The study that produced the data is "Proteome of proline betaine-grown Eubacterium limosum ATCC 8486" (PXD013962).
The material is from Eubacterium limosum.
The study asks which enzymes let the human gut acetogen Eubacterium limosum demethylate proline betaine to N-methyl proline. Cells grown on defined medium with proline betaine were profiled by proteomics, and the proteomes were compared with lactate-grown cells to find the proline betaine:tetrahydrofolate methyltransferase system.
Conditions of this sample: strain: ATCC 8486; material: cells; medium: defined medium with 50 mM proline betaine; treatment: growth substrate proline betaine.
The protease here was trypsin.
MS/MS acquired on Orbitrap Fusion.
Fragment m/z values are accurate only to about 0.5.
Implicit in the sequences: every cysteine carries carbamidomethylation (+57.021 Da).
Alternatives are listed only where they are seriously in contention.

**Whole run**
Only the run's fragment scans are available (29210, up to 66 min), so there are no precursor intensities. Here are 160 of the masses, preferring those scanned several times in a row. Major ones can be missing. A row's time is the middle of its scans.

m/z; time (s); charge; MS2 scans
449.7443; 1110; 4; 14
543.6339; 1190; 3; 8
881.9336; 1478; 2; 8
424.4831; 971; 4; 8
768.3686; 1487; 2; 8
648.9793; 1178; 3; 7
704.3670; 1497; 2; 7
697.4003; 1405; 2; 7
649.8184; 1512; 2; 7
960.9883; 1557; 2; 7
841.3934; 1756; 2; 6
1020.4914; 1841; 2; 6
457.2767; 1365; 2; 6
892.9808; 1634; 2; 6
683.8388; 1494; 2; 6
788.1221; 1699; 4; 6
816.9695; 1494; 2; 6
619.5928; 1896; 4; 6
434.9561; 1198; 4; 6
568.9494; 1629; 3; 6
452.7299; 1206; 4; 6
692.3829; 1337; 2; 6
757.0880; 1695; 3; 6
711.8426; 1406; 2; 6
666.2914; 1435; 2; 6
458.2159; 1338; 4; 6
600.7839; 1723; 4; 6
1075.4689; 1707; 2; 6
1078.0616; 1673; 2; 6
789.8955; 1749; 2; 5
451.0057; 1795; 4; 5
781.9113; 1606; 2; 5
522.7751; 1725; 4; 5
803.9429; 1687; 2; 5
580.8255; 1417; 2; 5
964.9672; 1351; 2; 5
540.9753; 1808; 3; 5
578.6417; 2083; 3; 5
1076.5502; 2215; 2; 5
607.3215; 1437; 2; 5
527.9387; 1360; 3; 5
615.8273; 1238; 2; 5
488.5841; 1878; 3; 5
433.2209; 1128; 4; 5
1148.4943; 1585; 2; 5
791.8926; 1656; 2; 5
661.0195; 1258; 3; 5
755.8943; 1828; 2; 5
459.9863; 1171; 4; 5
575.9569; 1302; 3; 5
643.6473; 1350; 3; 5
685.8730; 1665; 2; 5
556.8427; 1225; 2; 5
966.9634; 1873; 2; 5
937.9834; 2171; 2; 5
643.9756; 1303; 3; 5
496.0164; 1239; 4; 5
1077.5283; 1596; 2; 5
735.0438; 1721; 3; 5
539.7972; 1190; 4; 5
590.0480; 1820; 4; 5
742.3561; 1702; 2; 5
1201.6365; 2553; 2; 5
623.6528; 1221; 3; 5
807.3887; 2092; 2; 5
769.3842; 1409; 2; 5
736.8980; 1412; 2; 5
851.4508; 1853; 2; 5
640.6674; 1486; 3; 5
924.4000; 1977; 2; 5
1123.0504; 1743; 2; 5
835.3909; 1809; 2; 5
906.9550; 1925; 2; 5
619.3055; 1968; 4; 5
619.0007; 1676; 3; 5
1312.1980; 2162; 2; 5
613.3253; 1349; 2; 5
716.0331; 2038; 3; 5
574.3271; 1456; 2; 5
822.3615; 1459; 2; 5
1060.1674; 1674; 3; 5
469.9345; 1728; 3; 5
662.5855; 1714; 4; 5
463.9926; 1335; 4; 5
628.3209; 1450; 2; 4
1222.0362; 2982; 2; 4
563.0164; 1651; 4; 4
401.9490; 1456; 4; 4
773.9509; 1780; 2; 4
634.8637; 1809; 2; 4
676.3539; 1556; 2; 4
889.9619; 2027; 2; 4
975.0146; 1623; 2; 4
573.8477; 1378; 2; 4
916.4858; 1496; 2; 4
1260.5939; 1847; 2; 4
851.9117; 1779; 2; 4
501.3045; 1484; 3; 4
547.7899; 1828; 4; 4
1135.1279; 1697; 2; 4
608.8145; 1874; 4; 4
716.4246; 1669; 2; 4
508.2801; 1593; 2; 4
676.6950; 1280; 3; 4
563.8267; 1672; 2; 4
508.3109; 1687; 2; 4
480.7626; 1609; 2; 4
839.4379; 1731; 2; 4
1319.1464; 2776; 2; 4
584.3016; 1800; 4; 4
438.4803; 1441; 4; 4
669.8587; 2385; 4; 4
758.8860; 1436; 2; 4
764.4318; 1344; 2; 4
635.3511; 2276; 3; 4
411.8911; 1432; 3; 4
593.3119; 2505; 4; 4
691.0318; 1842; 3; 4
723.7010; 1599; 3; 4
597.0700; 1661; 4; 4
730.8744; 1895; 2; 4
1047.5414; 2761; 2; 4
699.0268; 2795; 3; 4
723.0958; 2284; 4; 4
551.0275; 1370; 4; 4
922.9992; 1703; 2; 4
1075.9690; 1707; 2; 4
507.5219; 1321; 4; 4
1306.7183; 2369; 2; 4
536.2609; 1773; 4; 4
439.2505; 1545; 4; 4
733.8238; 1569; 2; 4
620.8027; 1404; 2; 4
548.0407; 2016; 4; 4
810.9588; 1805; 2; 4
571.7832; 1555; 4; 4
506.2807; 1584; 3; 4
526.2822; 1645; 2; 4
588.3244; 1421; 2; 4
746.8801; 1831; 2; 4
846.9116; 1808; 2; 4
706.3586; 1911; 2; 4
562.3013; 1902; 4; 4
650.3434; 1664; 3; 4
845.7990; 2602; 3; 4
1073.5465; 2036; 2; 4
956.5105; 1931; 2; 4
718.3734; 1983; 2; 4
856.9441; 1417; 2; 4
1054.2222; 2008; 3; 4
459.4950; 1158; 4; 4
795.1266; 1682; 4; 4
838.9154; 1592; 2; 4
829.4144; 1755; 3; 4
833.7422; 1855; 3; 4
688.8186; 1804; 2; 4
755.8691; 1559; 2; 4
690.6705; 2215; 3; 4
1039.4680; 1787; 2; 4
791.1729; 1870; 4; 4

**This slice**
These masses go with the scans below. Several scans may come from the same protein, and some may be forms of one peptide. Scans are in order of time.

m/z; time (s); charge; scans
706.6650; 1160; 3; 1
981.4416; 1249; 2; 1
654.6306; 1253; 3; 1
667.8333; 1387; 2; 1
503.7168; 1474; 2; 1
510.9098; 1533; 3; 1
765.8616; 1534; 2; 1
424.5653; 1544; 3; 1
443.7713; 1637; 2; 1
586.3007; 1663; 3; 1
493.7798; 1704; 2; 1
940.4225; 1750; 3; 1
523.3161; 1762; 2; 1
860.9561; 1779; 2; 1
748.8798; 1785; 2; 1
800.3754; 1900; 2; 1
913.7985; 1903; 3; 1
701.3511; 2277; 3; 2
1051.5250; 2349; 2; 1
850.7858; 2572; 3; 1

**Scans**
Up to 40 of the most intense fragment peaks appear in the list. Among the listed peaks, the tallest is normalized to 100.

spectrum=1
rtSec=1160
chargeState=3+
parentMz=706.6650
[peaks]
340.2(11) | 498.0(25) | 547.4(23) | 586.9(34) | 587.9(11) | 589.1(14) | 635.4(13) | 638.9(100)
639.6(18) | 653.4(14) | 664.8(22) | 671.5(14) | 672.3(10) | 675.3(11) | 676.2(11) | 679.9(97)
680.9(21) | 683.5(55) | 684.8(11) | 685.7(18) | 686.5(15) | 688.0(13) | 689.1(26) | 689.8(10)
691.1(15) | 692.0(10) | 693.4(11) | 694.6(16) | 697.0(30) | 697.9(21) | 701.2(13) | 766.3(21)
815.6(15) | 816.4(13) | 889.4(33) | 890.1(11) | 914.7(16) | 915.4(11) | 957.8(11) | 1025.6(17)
Top hit: RQLNACHNVTQQDFDSGK
Match confidence: 0.90
From: Metal ABC transporter substrate-binding protein (PTZ04_14955, A0ABT5URH1)
Fragment matches: 1025.6 [y9+], 498.0 [b8++], 547.4 [b9++ +V], 914.7 [b15++], 957.8 [b16++ +S], 638.9 [b16+++]

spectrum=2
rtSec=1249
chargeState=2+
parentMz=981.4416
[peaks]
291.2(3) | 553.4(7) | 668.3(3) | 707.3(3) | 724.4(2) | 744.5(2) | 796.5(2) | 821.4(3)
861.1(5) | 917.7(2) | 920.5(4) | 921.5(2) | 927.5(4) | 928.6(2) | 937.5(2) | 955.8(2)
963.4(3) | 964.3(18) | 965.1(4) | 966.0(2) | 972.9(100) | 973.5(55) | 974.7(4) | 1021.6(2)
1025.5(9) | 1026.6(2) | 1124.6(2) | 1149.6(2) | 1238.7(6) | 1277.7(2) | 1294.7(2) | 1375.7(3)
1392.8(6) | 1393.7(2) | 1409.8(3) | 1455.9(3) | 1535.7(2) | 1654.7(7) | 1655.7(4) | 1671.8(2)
Top hit: QLNACHNVTQQDFDSGK
Match confidence: 0.99
From: Metal ABC transporter substrate-binding protein (PTZ04_14955, A0ABT5URH1)
Fragment matches: 291.2 [y3+ +SGK], 553.4 [y5+ +FD], 668.3 [y6+ +D], 796.5 [y7+ +Q], 1025.5 [y9+ +TQ], 1124.6 [y10+ +V], 1238.7 [y11+ +N], 1375.7 [y12+ +H], 1535.7 [y13+ +C], 861.1 [y15++ +NA], 724.4 [b6+], 937.5 [b8+ +NV], 1294.7 [b11+ +TQQ], 1409.8 [b12+ +D], 1671.8 [b14+ +FD], 707.3 [b6-NH3+], 821.4 [b7-NH3+], 920.5 [b8-NH3+], 1021.6 [b9-NH3+], 1149.6 [b10-NH3+], 1277.7 [b11-NH3+], 1392.8 [b12-NH3+], 1654.7 [b14-NH3+], 972.9 [parent-H2O++], 921.5 [b8-NH3+ iso1], 1026.6 [y9+ iso1], 1393.7 [b12-NH3+ iso1], 1655.7 [b14-NH3+ iso1]

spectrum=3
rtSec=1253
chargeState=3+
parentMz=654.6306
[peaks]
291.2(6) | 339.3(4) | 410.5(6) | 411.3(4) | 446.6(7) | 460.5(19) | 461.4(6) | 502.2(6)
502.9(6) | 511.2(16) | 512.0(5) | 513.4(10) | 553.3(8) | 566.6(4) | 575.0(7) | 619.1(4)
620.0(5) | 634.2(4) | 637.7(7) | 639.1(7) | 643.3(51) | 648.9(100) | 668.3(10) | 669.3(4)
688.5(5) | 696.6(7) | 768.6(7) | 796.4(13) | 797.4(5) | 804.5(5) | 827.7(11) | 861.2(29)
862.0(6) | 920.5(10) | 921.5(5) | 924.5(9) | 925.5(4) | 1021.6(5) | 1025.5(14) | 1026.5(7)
The same neutral mass as scan 2, at another charge and at about the same time. Shared peaks include that scan's y3+, y5+, y6+, y7+, y9+ and y15++.
Top hit: QLNACHNVTQQDFDSGK
Match confidence: 0.99
From: Metal ABC transporter substrate-binding protein (PTZ04_14955, A0ABT5URH1)
Fragment matches: 291.2 [y3+ +SGK], 553.3 [y5+ +FD], 668.3 [y6+ +D], 796.4 [y7+ +Q], 924.5 [y8+ +Q], 1025.5 [y9+ +T], 513.4 [y9++], 620.0 [y11++ +NV], 688.5 [y12++ +H], 768.6 [y13++ +C], 861.2 [y15++ +NA], 339.3 [b3-NH3+], 460.5 [b8-H2O++], 827.7 [b14-H2O++], 511.2 [b9-H2O++ or b9-NH3++], 648.9 [parent-H2O+++], 669.3 [y6+ iso1], 797.4 [y7+ iso1], 925.5 [y8+ iso1], 1026.5 [y9+ iso1]

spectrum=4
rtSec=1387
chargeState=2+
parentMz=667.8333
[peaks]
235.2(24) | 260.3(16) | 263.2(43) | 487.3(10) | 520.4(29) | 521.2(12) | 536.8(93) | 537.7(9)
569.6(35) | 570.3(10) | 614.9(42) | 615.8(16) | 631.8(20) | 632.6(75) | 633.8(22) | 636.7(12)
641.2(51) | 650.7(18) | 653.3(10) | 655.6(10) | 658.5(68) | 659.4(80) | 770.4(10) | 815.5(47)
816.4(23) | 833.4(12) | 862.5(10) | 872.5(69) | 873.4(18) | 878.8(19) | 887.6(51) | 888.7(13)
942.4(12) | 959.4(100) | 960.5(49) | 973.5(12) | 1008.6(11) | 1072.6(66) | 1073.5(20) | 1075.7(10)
Top hit: VYISGPDNNDLK
Match confidence: 0.99
From: Uncharacterized protein (B2M23_13005, A0AAC9QVQ1)
Fragment matches: 260.3 [y2+ +LK], 815.5 [y7+], 872.5 [y8+ +G], 959.4 [y9+ +S], 1072.6 [y10+ +I], 536.8 [y10++], 263.2 [b2+ +VY], 520.4 [b5+ +ISG], 235.2 [a2+], 942.4 [y9-NH3+ or b9-H2O+], 658.5 [parent-H2O++], 521.2 [b5+ iso1], 816.4 [y7+ iso1], 873.4 [y8+ iso1], 1073.5 [y10+ iso1]

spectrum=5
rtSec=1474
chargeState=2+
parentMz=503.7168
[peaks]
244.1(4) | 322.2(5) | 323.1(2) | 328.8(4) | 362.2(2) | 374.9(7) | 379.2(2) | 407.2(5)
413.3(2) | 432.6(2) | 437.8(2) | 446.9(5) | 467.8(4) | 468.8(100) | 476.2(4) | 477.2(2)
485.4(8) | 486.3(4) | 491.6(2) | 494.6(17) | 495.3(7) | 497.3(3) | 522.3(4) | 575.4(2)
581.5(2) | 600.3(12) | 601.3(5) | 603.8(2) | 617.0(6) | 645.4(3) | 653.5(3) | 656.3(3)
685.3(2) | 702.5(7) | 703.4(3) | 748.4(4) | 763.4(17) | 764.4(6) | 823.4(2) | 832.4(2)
Top hit: GGEYDYFR
Match confidence: 0.99
From: Ribosome biogenesis GTPase A (B2M23_20700, A0AAC9QYB6)
Fragment matches: 322.2 [y2+ +FR], 485.4 [y3+ +Y], 600.3 [y4+ +D], 763.4 [y5+ +Y], 446.9 [y6++ +E], 244.1 [b3+ +GGE], 407.2 [b4+ +Y], 522.3 [b5+ +D], 685.3 [b6+ +Y], 379.2 [a4+], 494.6 [parent-H2O++], 601.3 [y4+ iso1], 764.4 [y5+ iso1]

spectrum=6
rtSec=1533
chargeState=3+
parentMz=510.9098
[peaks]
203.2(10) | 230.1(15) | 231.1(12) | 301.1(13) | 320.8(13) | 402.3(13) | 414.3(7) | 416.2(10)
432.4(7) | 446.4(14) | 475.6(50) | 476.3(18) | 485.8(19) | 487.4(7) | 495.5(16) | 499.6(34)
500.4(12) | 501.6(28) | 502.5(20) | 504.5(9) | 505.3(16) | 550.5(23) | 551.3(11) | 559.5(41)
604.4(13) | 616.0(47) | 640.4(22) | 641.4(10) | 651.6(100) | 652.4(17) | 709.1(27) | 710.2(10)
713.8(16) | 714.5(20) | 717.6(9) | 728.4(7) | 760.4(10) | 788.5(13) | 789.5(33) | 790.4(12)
Top hit: NDAIQWYPGHMAK
Match confidence: 0.99
From: Ribosome biogenesis GTPase A (B2M23_20700, A0AAC9QYB6)
Fragment matches: 640.4 [y6+], 320.8 [y6++], 402.3 [y7++ +Y], 495.5 [y8++ +W], 559.5 [y9++ +Q], 616.0 [y10++ +I], 651.6 [y11++ +A], 709.1 [y12++ +D], 230.1 [b2+ +ND], 301.1 [b3+ +A], 414.3 [b4+ +I], 728.4 [b6+ +QW], 446.4 [b7++ +Y], 505.3 [parent-H2O+++], 641.4 [y6+ iso1]

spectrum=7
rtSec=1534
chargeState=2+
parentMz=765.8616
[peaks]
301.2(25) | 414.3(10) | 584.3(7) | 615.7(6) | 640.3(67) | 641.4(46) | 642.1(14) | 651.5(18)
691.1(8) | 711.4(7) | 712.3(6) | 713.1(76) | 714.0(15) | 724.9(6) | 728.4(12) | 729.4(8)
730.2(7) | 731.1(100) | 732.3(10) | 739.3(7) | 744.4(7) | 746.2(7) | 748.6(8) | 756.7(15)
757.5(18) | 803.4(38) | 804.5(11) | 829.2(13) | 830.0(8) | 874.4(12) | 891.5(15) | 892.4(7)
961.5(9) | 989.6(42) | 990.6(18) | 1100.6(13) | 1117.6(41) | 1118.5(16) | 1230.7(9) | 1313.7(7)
Same neutral mass as scan 6, in a different charge state and at about the same time. The peaks in common include scan 6's b3+, b4+, b6+, y6+, y10++ and y11++.
Top hit: NDAIQWYPGHMAK
Match confidence: 0.99
From: Ribosome biogenesis GTPase A (B2M23_20700, A0AAC9QYB6)
Fragment matches: 640.3 [y6+], 803.4 [y7+ +Y], 989.6 [y8+ +W], 1117.6 [y9+ +Q], 1230.7 [y10+ +I], 615.7 [y10++], 651.5 [y11++ +A], 301.2 [b3+ +NDA], 414.3 [b4+ +I], 728.4 [b6+ +QW], 891.5 [b7+ +Y], 1313.7 [b11+], 1100.6 [y9-NH3+], 711.4 [b6-NH3+], 874.4 [b7-NH3+], 756.7 [parent-H2O++], 804.5 [y7+ iso1], 892.4 [b7+ iso1], 990.6 [y8+ iso1], 1118.5 [y9+ iso1]

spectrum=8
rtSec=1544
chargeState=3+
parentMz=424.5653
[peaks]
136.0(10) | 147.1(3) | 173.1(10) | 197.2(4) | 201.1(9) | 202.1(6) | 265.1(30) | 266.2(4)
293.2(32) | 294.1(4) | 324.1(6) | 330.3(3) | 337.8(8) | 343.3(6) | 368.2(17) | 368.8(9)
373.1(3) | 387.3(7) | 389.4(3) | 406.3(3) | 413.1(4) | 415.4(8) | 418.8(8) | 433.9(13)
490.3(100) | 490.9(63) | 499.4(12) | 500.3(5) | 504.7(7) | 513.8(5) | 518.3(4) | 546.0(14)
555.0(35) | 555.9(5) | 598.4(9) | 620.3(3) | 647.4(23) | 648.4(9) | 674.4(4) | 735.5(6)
Top hit: YEIMHVGVPVK
Match confidence: 0.99
From: Uncharacterized protein (B2M23_13005, A0AAC9QVQ1)
Fragment matches: 343.3 [y3+ +PVK], 499.4 [y5+ +GV], 598.4 [y6+ +V], 735.5 [y7+ +H], 368.2 [y7++], 433.9 [y8++ +M], 490.3 [y9++ +I], 555.0 [y10++ +E], 293.2 [b2+ +YE], 406.3 [b3+ +I], 674.4 [b5+ +MH], 337.8 [b5++], 387.3 [b6++ +V], 513.8 [b9++ +GVP], 546.0 [y10-H2O++], 265.1 [a2+], 136.0 [imm Y], 500.3 [y5+ iso1]

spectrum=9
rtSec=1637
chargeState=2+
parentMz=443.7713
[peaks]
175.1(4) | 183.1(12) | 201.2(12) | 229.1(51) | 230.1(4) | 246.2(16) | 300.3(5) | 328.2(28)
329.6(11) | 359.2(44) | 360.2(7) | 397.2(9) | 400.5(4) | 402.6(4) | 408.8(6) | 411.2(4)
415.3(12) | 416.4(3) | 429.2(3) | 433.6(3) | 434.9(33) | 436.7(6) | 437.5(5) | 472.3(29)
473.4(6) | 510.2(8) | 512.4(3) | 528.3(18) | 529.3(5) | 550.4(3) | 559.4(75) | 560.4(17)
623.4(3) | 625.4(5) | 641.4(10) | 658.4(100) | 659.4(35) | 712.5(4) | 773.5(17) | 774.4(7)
Top hit: IDVSLIAR
Match confidence: 0.99
From: Recombinase RecJ (B2M23_19030, A0AAC9QXE2)
Fragment matches: 175.1 [y1+ +R], 246.2 [y2+ +A], 359.2 [y3+ +I], 472.3 [y4+ +L], 559.4 [y5+ +S], 658.4 [y6+ +V], 329.6 [y6++], 773.5 [y7+ +D], 229.1 [b2+ +ID], 328.2 [b3+ +V], 415.3 [b4+ +S], 528.3 [b5+ +L], 641.4 [b6+ +I], 712.5 [b7+ +A], 397.2 [b4-H2O+], 510.2 [b5-H2O+], 623.4 [b6-H2O+], 201.2 [a2+], 300.3 [a3+], 434.9 [parent-H2O++], 360.2 [y3+ iso1], 416.4 [b4+ iso1], 473.4 [y4+ iso1], 529.3 [b5+ iso1], 560.4 [y5+ iso1], 659.4 [y6+ iso1], 774.4 [y7+ iso1]

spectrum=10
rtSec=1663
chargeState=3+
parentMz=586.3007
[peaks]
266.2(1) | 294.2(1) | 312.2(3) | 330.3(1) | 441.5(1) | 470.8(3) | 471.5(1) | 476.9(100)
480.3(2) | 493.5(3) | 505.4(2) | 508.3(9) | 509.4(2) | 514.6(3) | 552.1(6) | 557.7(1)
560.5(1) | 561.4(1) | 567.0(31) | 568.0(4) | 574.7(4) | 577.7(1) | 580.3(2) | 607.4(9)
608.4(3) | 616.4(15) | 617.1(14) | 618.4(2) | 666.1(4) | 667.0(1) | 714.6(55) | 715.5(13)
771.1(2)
Top hit: ESIPVVFHTELSNER
Match confidence: 0.99
From: Metal ABC transporter substrate-binding protein (PTZ04_14955, A0ABT5URH1)
Fragment matches: 618.4 [y5+], 493.5 [y8++ +HTE], 567.0 [y9++ +F], 616.4 [y10++ +V], 666.1 [y11++ +V], 714.6 [y12++ +P], 476.9 [y12+++], 771.1 [y13++ +I], 312.2 [b3-H2O+], 508.3 [b5-H2O+], 607.4 [b6-H2O+ or y10-H2O++], 509.4 [b5-H2O+ iso1]

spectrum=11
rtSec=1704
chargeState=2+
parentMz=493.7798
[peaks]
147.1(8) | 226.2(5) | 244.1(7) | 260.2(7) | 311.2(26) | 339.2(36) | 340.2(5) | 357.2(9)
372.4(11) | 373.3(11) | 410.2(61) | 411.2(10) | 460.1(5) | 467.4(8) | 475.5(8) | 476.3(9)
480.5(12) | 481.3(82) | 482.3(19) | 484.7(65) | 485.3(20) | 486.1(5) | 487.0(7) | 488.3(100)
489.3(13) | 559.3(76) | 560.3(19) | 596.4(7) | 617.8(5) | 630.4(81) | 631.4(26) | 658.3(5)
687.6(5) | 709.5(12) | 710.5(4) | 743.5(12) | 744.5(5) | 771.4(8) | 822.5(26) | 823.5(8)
Top hit: ENIAADLLK
Match confidence: 0.99
From: Ribosome biogenesis GTPase A (B2M23_20700, A0AAC9QYB6)
Fragment matches: 147.1 [y1+ +K], 260.2 [y2+ +L], 373.3 [y3+ +L], 488.3 [y4+ +D], 559.3 [y5+ +A], 630.4 [y6+ +A], 743.5 [y7+ +I], 372.4 [y7++], 244.1 [b2+ +EN], 357.2 [b3+ +I], 226.2 [b2-H2O+], 339.2 [b3-H2O+], 410.2 [b4-H2O+], 481.3 [b5-H2O+], 596.4 [b6-H2O+], 709.5 [b7-H2O+], 822.5 [b8-H2O+], 484.7 [parent-H2O++], 489.3 [y4+ iso1], 560.3 [y5+ iso1], 631.4 [y6+ iso1], 744.5 [y7+ iso1]

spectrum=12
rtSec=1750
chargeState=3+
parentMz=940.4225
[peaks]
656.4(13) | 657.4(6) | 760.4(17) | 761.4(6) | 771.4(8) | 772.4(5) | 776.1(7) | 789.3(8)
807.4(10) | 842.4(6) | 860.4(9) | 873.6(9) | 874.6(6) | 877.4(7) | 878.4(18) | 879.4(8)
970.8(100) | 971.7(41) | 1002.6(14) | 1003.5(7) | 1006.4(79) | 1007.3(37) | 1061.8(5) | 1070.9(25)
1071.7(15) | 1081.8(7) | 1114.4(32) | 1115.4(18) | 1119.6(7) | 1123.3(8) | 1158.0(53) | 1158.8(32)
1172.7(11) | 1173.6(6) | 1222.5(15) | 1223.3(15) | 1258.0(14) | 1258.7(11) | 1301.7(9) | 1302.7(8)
Top hit: SSEAESSEAPEYDEHVWLDPQN[Deamidated]AVK selected as M+1
Match confidence: 0.50
Close rivals: SSEAESSEAPEYDEHVWLDPQNAVK selected as M+2 [0.30]; SSEAESSEAPEYDEHVWLDPQ[Deamidated]NAVK selected as M+1 [0.10]
Either deamidation, or the instrument picked a heavier isotope.
From: Metal ABC transporter substrate-binding protein (PTZ04_14955, A0ABT5URH1)
Fragment matches under the best match: 970.8 [y16++], 1006.4 [y17++ +A], 1114.4 [y19++ +SE], 1158.0 [y20++ +S], 1222.5 [y21++ +E], 1258.0 [y22++ +A], 807.4 [b8+], 878.4 [b9+ +A], 1081.8 [b19++], 789.3 [b8-H2O+], 860.4 [b9-H2O+], 879.4 [b9+ iso1]

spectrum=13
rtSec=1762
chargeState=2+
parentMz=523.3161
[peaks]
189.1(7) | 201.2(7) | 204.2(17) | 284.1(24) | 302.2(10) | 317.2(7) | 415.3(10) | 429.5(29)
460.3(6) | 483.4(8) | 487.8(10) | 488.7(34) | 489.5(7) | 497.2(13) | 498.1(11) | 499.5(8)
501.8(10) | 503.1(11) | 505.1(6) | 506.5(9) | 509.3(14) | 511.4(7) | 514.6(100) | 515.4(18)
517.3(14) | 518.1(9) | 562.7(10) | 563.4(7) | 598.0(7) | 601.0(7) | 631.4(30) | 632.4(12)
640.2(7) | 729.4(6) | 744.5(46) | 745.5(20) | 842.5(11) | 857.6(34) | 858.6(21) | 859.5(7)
Top hit: STIINSLIGK
Match confidence: 0.99
From: Ribosome biogenesis GTPase A (B2M23_20700, A0AAC9QYB6)
Fragment matches: 204.2 [y2+ +GK], 317.2 [y3+ +I], 517.3 [y5+ +SL], 631.4 [y6+ +N], 744.5 [y7+ +I], 857.6 [y8+ +I], 429.5 [y8++], 189.1 [b2+ +ST], 302.2 [b3+ +I], 415.3 [b4+ +I], 729.4 [b7+ +NSL], 842.5 [b8+ +I], 284.1 [b3-H2O+], 511.4 [b5-H2O+], 514.6 [parent-H2O++], 632.4 [y6+ iso1], 745.5 [y7+ iso1], 858.6 [y8+ iso1]

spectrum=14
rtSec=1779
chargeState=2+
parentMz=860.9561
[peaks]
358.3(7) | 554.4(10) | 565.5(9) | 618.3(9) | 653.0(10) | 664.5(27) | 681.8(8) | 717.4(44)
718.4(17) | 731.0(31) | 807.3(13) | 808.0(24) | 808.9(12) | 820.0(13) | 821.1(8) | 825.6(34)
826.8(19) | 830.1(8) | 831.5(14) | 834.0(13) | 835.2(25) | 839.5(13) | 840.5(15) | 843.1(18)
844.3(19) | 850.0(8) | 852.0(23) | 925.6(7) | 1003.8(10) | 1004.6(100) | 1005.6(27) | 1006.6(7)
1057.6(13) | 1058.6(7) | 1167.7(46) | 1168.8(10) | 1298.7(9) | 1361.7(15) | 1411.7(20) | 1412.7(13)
Top hit: FLVGHYPQDVAALYK
Match confidence: 0.99
From: Ribosome biogenesis GTPase A (B2M23_20700, A0AAC9QYB6)
Fragment matches: 565.5 [y5+], 664.5 [y6+ +V], 1004.6 [y9+ +PQD], 1167.7 [y10+ +Y], 653.0 [y11++ +H], 1361.7 [y12+ +G], 731.0 [y13++ +V], 554.4 [b5+], 717.4 [b6+ +Y], 1057.6 [b9+ +PQD], 1298.7 [b12+ +VAA], 1411.7 [b13+ +L], 925.6 [b8-NH3+], 852.0 [parent-H2O++], 718.4 [b6+ iso1], 1005.6 [y9+ iso1], 1058.6 [b9+ iso1], 1168.8 [y10+ iso1], 1412.7 [b13+ iso1]

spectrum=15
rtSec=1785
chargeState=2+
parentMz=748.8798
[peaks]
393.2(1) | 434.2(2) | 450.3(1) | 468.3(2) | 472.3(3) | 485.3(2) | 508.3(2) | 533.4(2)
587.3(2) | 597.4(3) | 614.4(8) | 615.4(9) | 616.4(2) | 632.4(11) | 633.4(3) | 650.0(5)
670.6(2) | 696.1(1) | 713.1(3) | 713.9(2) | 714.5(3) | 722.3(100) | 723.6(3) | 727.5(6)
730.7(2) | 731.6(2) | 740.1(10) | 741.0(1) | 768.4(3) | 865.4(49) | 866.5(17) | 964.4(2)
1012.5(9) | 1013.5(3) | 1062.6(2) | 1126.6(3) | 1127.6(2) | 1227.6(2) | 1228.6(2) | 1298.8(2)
Top hit: VVATNFPPYDFAR
Match confidence: 0.99
From: Metal ABC transporter substrate-binding protein (PTZ04_14955, A0ABT5URH1)
Fragment matches: 393.2 [y3+ +FAR], 508.3 [y4+ +D], 768.4 [y6+ +PY], 865.4 [y7+ +P], 1012.5 [y8+ +F], 1126.6 [y9+ +N], 1227.6 [y10+ +T], 650.0 [y11++ +A], 485.3 [b5+], 632.4 [b6+ +F], 468.3 [b5-NH3+], 615.4 [b6-NH3+], 614.4 [b6-H2O+ or y10++], 740.1 [parent-H2O++], 616.4 [b6-NH3+ iso1], 633.4 [b6+ iso1], 866.5 [y7+ iso1], 1013.5 [y8+ iso1], 1127.6 [y9+ iso1], 1228.6 [y10+ iso1]

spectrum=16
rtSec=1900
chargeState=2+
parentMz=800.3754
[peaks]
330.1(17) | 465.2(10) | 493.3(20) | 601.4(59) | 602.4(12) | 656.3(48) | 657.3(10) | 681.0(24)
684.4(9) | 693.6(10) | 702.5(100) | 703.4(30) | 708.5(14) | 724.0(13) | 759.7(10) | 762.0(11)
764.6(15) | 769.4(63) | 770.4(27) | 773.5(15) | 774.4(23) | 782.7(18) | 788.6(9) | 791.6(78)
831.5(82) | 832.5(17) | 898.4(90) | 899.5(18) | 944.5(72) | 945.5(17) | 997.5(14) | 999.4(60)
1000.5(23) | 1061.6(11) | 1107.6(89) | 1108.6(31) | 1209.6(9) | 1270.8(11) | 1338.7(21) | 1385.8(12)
Top hit: DVDYYIETPLEDK
Match confidence: 0.99
From: Recombinase RecJ (B2M23_19030, A0AAC9QXE2)
Fragment matches: 601.4 [y5+], 702.5 [y6+ +T], 831.5 [y7+ +E], 944.5 [y8+ +I], 1107.6 [y9+ +Y], 1270.8 [y10+ +Y], 1385.8 [y11+ +D], 693.6 [y11++], 330.1 [b3+ +DVD], 493.3 [b4+ +Y], 656.3 [b5+ +Y], 769.4 [b6+ +I], 898.4 [b7+ +E], 999.4 [b8+ +T], 1209.6 [b10+ +PL], 1338.7 [b11+ +E], 465.2 [a4+], 684.4 [y6-H2O+ or y11-H2O++], 791.6 [parent-H2O++], 602.4 [y5+ iso1], 657.3 [b5+ iso1], 703.4 [y6+ iso1], 770.4 [b6+ iso1], 832.5 [y7+ iso1], 899.5 [b7+ iso1], 945.5 [y8+ iso1], 1000.5 [b8+ iso1], 1108.6 [y9+ iso1]

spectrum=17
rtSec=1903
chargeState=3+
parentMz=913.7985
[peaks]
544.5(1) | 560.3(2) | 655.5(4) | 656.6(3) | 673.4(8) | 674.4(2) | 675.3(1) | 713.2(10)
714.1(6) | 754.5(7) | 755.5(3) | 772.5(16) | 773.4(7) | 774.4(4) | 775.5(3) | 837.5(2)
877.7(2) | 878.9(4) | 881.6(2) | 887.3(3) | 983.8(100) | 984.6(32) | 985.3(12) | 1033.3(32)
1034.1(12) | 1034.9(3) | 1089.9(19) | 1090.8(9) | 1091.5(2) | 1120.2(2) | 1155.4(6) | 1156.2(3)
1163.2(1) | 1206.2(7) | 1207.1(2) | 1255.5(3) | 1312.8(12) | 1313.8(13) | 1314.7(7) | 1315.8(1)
Top hit: VEVTMLVPPGAESHSYEPTPQDIIK selected as M+2
Match confidence: 0.85
From: Metal ABC transporter substrate-binding protein (PTZ04_14955, A0ABT5URH1)
Fragment matches: 713.2 [y6+], 983.8 [y18++], 1033.3 [y19++ +V], 1089.9 [y20++ +L], 1155.4 [y21++ +M], 560.3 [b5+], 673.4 [b6+ +L], 772.5 [b7+ +V], 655.5 [b6-H2O+], 754.5 [b7-H2O+], 674.4 [b6+ iso1], 755.5 [b7-H2O+ iso1], 773.4 [b7+ iso1]

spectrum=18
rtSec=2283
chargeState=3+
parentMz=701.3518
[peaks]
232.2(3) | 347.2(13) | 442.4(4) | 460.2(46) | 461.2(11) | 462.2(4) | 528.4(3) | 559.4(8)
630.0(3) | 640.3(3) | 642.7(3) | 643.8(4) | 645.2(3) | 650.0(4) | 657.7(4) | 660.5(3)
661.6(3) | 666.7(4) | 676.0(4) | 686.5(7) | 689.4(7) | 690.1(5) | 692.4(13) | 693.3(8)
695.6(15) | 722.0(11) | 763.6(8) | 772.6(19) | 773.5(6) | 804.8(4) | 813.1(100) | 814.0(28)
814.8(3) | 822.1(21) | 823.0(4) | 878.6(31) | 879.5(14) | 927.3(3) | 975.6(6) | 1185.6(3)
Top hit: VPNIDQFIEEEGATVLN[Deamidated]GR
Match confidence: 0.90
From: Uncharacterized protein (B2M23_13005, A0AAC9QVQ1)
Fragment matches: 232.2 [y2+ +GR], 347.2 [y3+ +N[Deamidated]], 460.2 [y4+ +L], 559.4 [y5+ +V], 660.5 [y6+ +T], 645.2 [y12++], 1185.6 [b10+], 686.5 [b12++ +EG], 722.0 [b13++ +A], 772.6 [b14++ +T], 822.1 [b15++ +V], 878.6 [b16++ +L], 442.4 [y4-H2O+], 763.6 [b14-H2O++], 813.1 [b15-H2O++], 695.6 [parent-H2O+++], 461.2 [y4+ iso1]

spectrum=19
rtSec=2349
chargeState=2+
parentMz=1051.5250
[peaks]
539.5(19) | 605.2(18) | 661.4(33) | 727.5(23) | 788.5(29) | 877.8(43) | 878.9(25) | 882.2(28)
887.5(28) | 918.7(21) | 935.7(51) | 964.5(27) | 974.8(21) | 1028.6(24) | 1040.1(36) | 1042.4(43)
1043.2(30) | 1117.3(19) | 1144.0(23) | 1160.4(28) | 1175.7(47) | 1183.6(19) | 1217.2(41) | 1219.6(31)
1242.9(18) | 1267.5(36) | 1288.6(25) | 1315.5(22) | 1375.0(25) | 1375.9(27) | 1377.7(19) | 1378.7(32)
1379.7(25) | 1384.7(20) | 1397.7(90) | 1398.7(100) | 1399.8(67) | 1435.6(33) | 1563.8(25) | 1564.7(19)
Top hit: VPNIDQFIEEEGATVLN[Deamidated]GR
Match confidence: 0.50
From: Uncharacterized protein (B2M23_13005, A0AAC9QVQ1), if the peptide is right
Fragment matches: 788.5 [y8+], 1175.7 [y11+ +EEE], 1288.6 [y12+ +I], 1435.6 [y13+ +F], 1563.8 [y14+ +Q], 539.5 [b5+], 887.5 [y16-H2O++], 1028.6 [a9+ or y10-H2O+], 1042.4 [parent-H2O++], 1564.7 [y14+ iso1]

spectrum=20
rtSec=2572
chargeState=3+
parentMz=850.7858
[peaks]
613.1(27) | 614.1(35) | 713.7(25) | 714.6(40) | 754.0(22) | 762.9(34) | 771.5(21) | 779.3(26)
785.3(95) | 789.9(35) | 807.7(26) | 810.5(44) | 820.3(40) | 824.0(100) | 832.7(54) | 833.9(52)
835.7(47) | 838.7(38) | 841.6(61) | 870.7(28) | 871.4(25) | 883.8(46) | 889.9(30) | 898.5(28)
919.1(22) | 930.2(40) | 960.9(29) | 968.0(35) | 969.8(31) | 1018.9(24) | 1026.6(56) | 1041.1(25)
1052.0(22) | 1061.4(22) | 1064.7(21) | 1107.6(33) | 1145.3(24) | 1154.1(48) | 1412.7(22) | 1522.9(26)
Top hit: GQQWLTAPDGLMLLDTPGILWPK
Match confidence: 0.90
From: Ribosome biogenesis GTPase A (B2M23_20700, A0AAC9QYB6)
Fragment matches: 713.7 [y6+], 810.5 [y7+ +P], 1026.6 [y9+ +DT], 883.8 [y16++], 919.1 [y17++ +A], 969.8 [y18++ +T], 613.1 [b5+], 714.6 [b6+ +T], 785.3 [b7+ +A], 762.9 [b14++], 820.3 [b15++ +D], 1061.4 [b20++], 1154.1 [b21++ +W], 754.0 [b14-H2O++], 1052.0 [b20-H2O++], 1145.3 [b21-H2O++]

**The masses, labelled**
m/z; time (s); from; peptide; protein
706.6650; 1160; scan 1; RQLNACHNVTQQDFDSGK; Metal ABC transporter substrate-binding protein (A0ABT5URH1)
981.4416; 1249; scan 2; QLNACHNVTQQDFDSGK; Metal ABC transporter substrate-binding protein (A0ABT5URH1)
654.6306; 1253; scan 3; QLNACHNVTQQDFDSGK; Metal ABC transporter substrate-binding protein (A0ABT5URH1)
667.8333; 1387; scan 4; VYISGPDNNDLK; Uncharacterized protein (A0AAC9QVQ1)
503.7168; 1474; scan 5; GGEYDYFR; Ribosome biogenesis GTPase A (A0AAC9QYB6)
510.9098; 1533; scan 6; NDAIQWYPGHMAK; Ribosome biogenesis GTPase A (A0AAC9QYB6)
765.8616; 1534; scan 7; NDAIQWYPGHMAK; Ribosome biogenesis GTPase A (A0AAC9QYB6)
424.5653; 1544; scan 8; YEIMHVGVPVK; Uncharacterized protein (A0AAC9QVQ1)
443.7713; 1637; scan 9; IDVSLIAR; Recombinase RecJ (A0AAC9QXE2)
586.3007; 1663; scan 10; ESIPVVFHTELSNER; Metal ABC transporter substrate-binding protein (A0ABT5URH1)
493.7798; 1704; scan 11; ENIAADLLK; Ribosome biogenesis GTPase A (A0AAC9QYB6)
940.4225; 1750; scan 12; SSEAESSEAPEYDEHVWLDPQN[Deamidated]AVK selected as M+1 (uncertain); Metal ABC transporter substrate-binding protein (A0ABT5URH1)
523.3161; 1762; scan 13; STIINSLIGK; Ribosome biogenesis GTPase A (A0AAC9QYB6)
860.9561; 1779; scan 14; FLVGHYPQDVAALYK; Ribosome biogenesis GTPase A (A0AAC9QYB6)
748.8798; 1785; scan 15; VVATNFPPYDFAR; Metal ABC transporter substrate-binding protein (A0ABT5URH1)
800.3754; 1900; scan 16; DVDYYIETPLEDK; Recombinase RecJ (A0AAC9QXE2)
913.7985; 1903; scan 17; VEVTMLVPPGAESHSYEPTPQDIIK selected as M+2; Metal ABC transporter substrate-binding protein (A0ABT5URH1)
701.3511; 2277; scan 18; VPNIDQFIEEEGATVLN[Deamidated]GR; Uncharacterized protein (A0AAC9QVQ1)
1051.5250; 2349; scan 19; VPNIDQFIEEEGATVLN[Deamidated]GR (only a guess); Uncharacterized protein (A0AAC9QVQ1), if the peptide is right
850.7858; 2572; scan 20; GQQWLTAPDGLMLLDTPGILWPK; Ribosome biogenesis GTPase A (A0AAC9QYB6)

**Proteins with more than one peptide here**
- Scans 1, 2, 3, 10, 12, 15 and 17: 6 peptides of Metal ABC transporter substrate-binding protein (PTZ04_14955, A0ABT5URH1). These scans cover residues 41-53, 60-84, 144-168, 265-279 and 293-310 of its 328 residues.
- Scans 4, 8 and 18: 3 peptides of Uncharacterized protein (B2M23_13005, A0AAC9QVQ1). These scans cover residues 3-13, 27-38 and 64-82 of its 107 residues. Scan 19 may belong here too.
- Scans 5, 6, 7, 11, 13, 14 and 20: 6 peptides of Ribosome biogenesis GTPase A (B2M23_20700, A0AAC9QYB6). These scans cover residues 4-16, 130-139, 153-175, 199-222 and 247-254 of its 276 residues.
- Scans 9 and 16: 2 peptides of Recombinase RecJ (B2M23_19030, A0AAC9QXE2). These scans cover residues 47-59 and 277-284 of its 324 residues.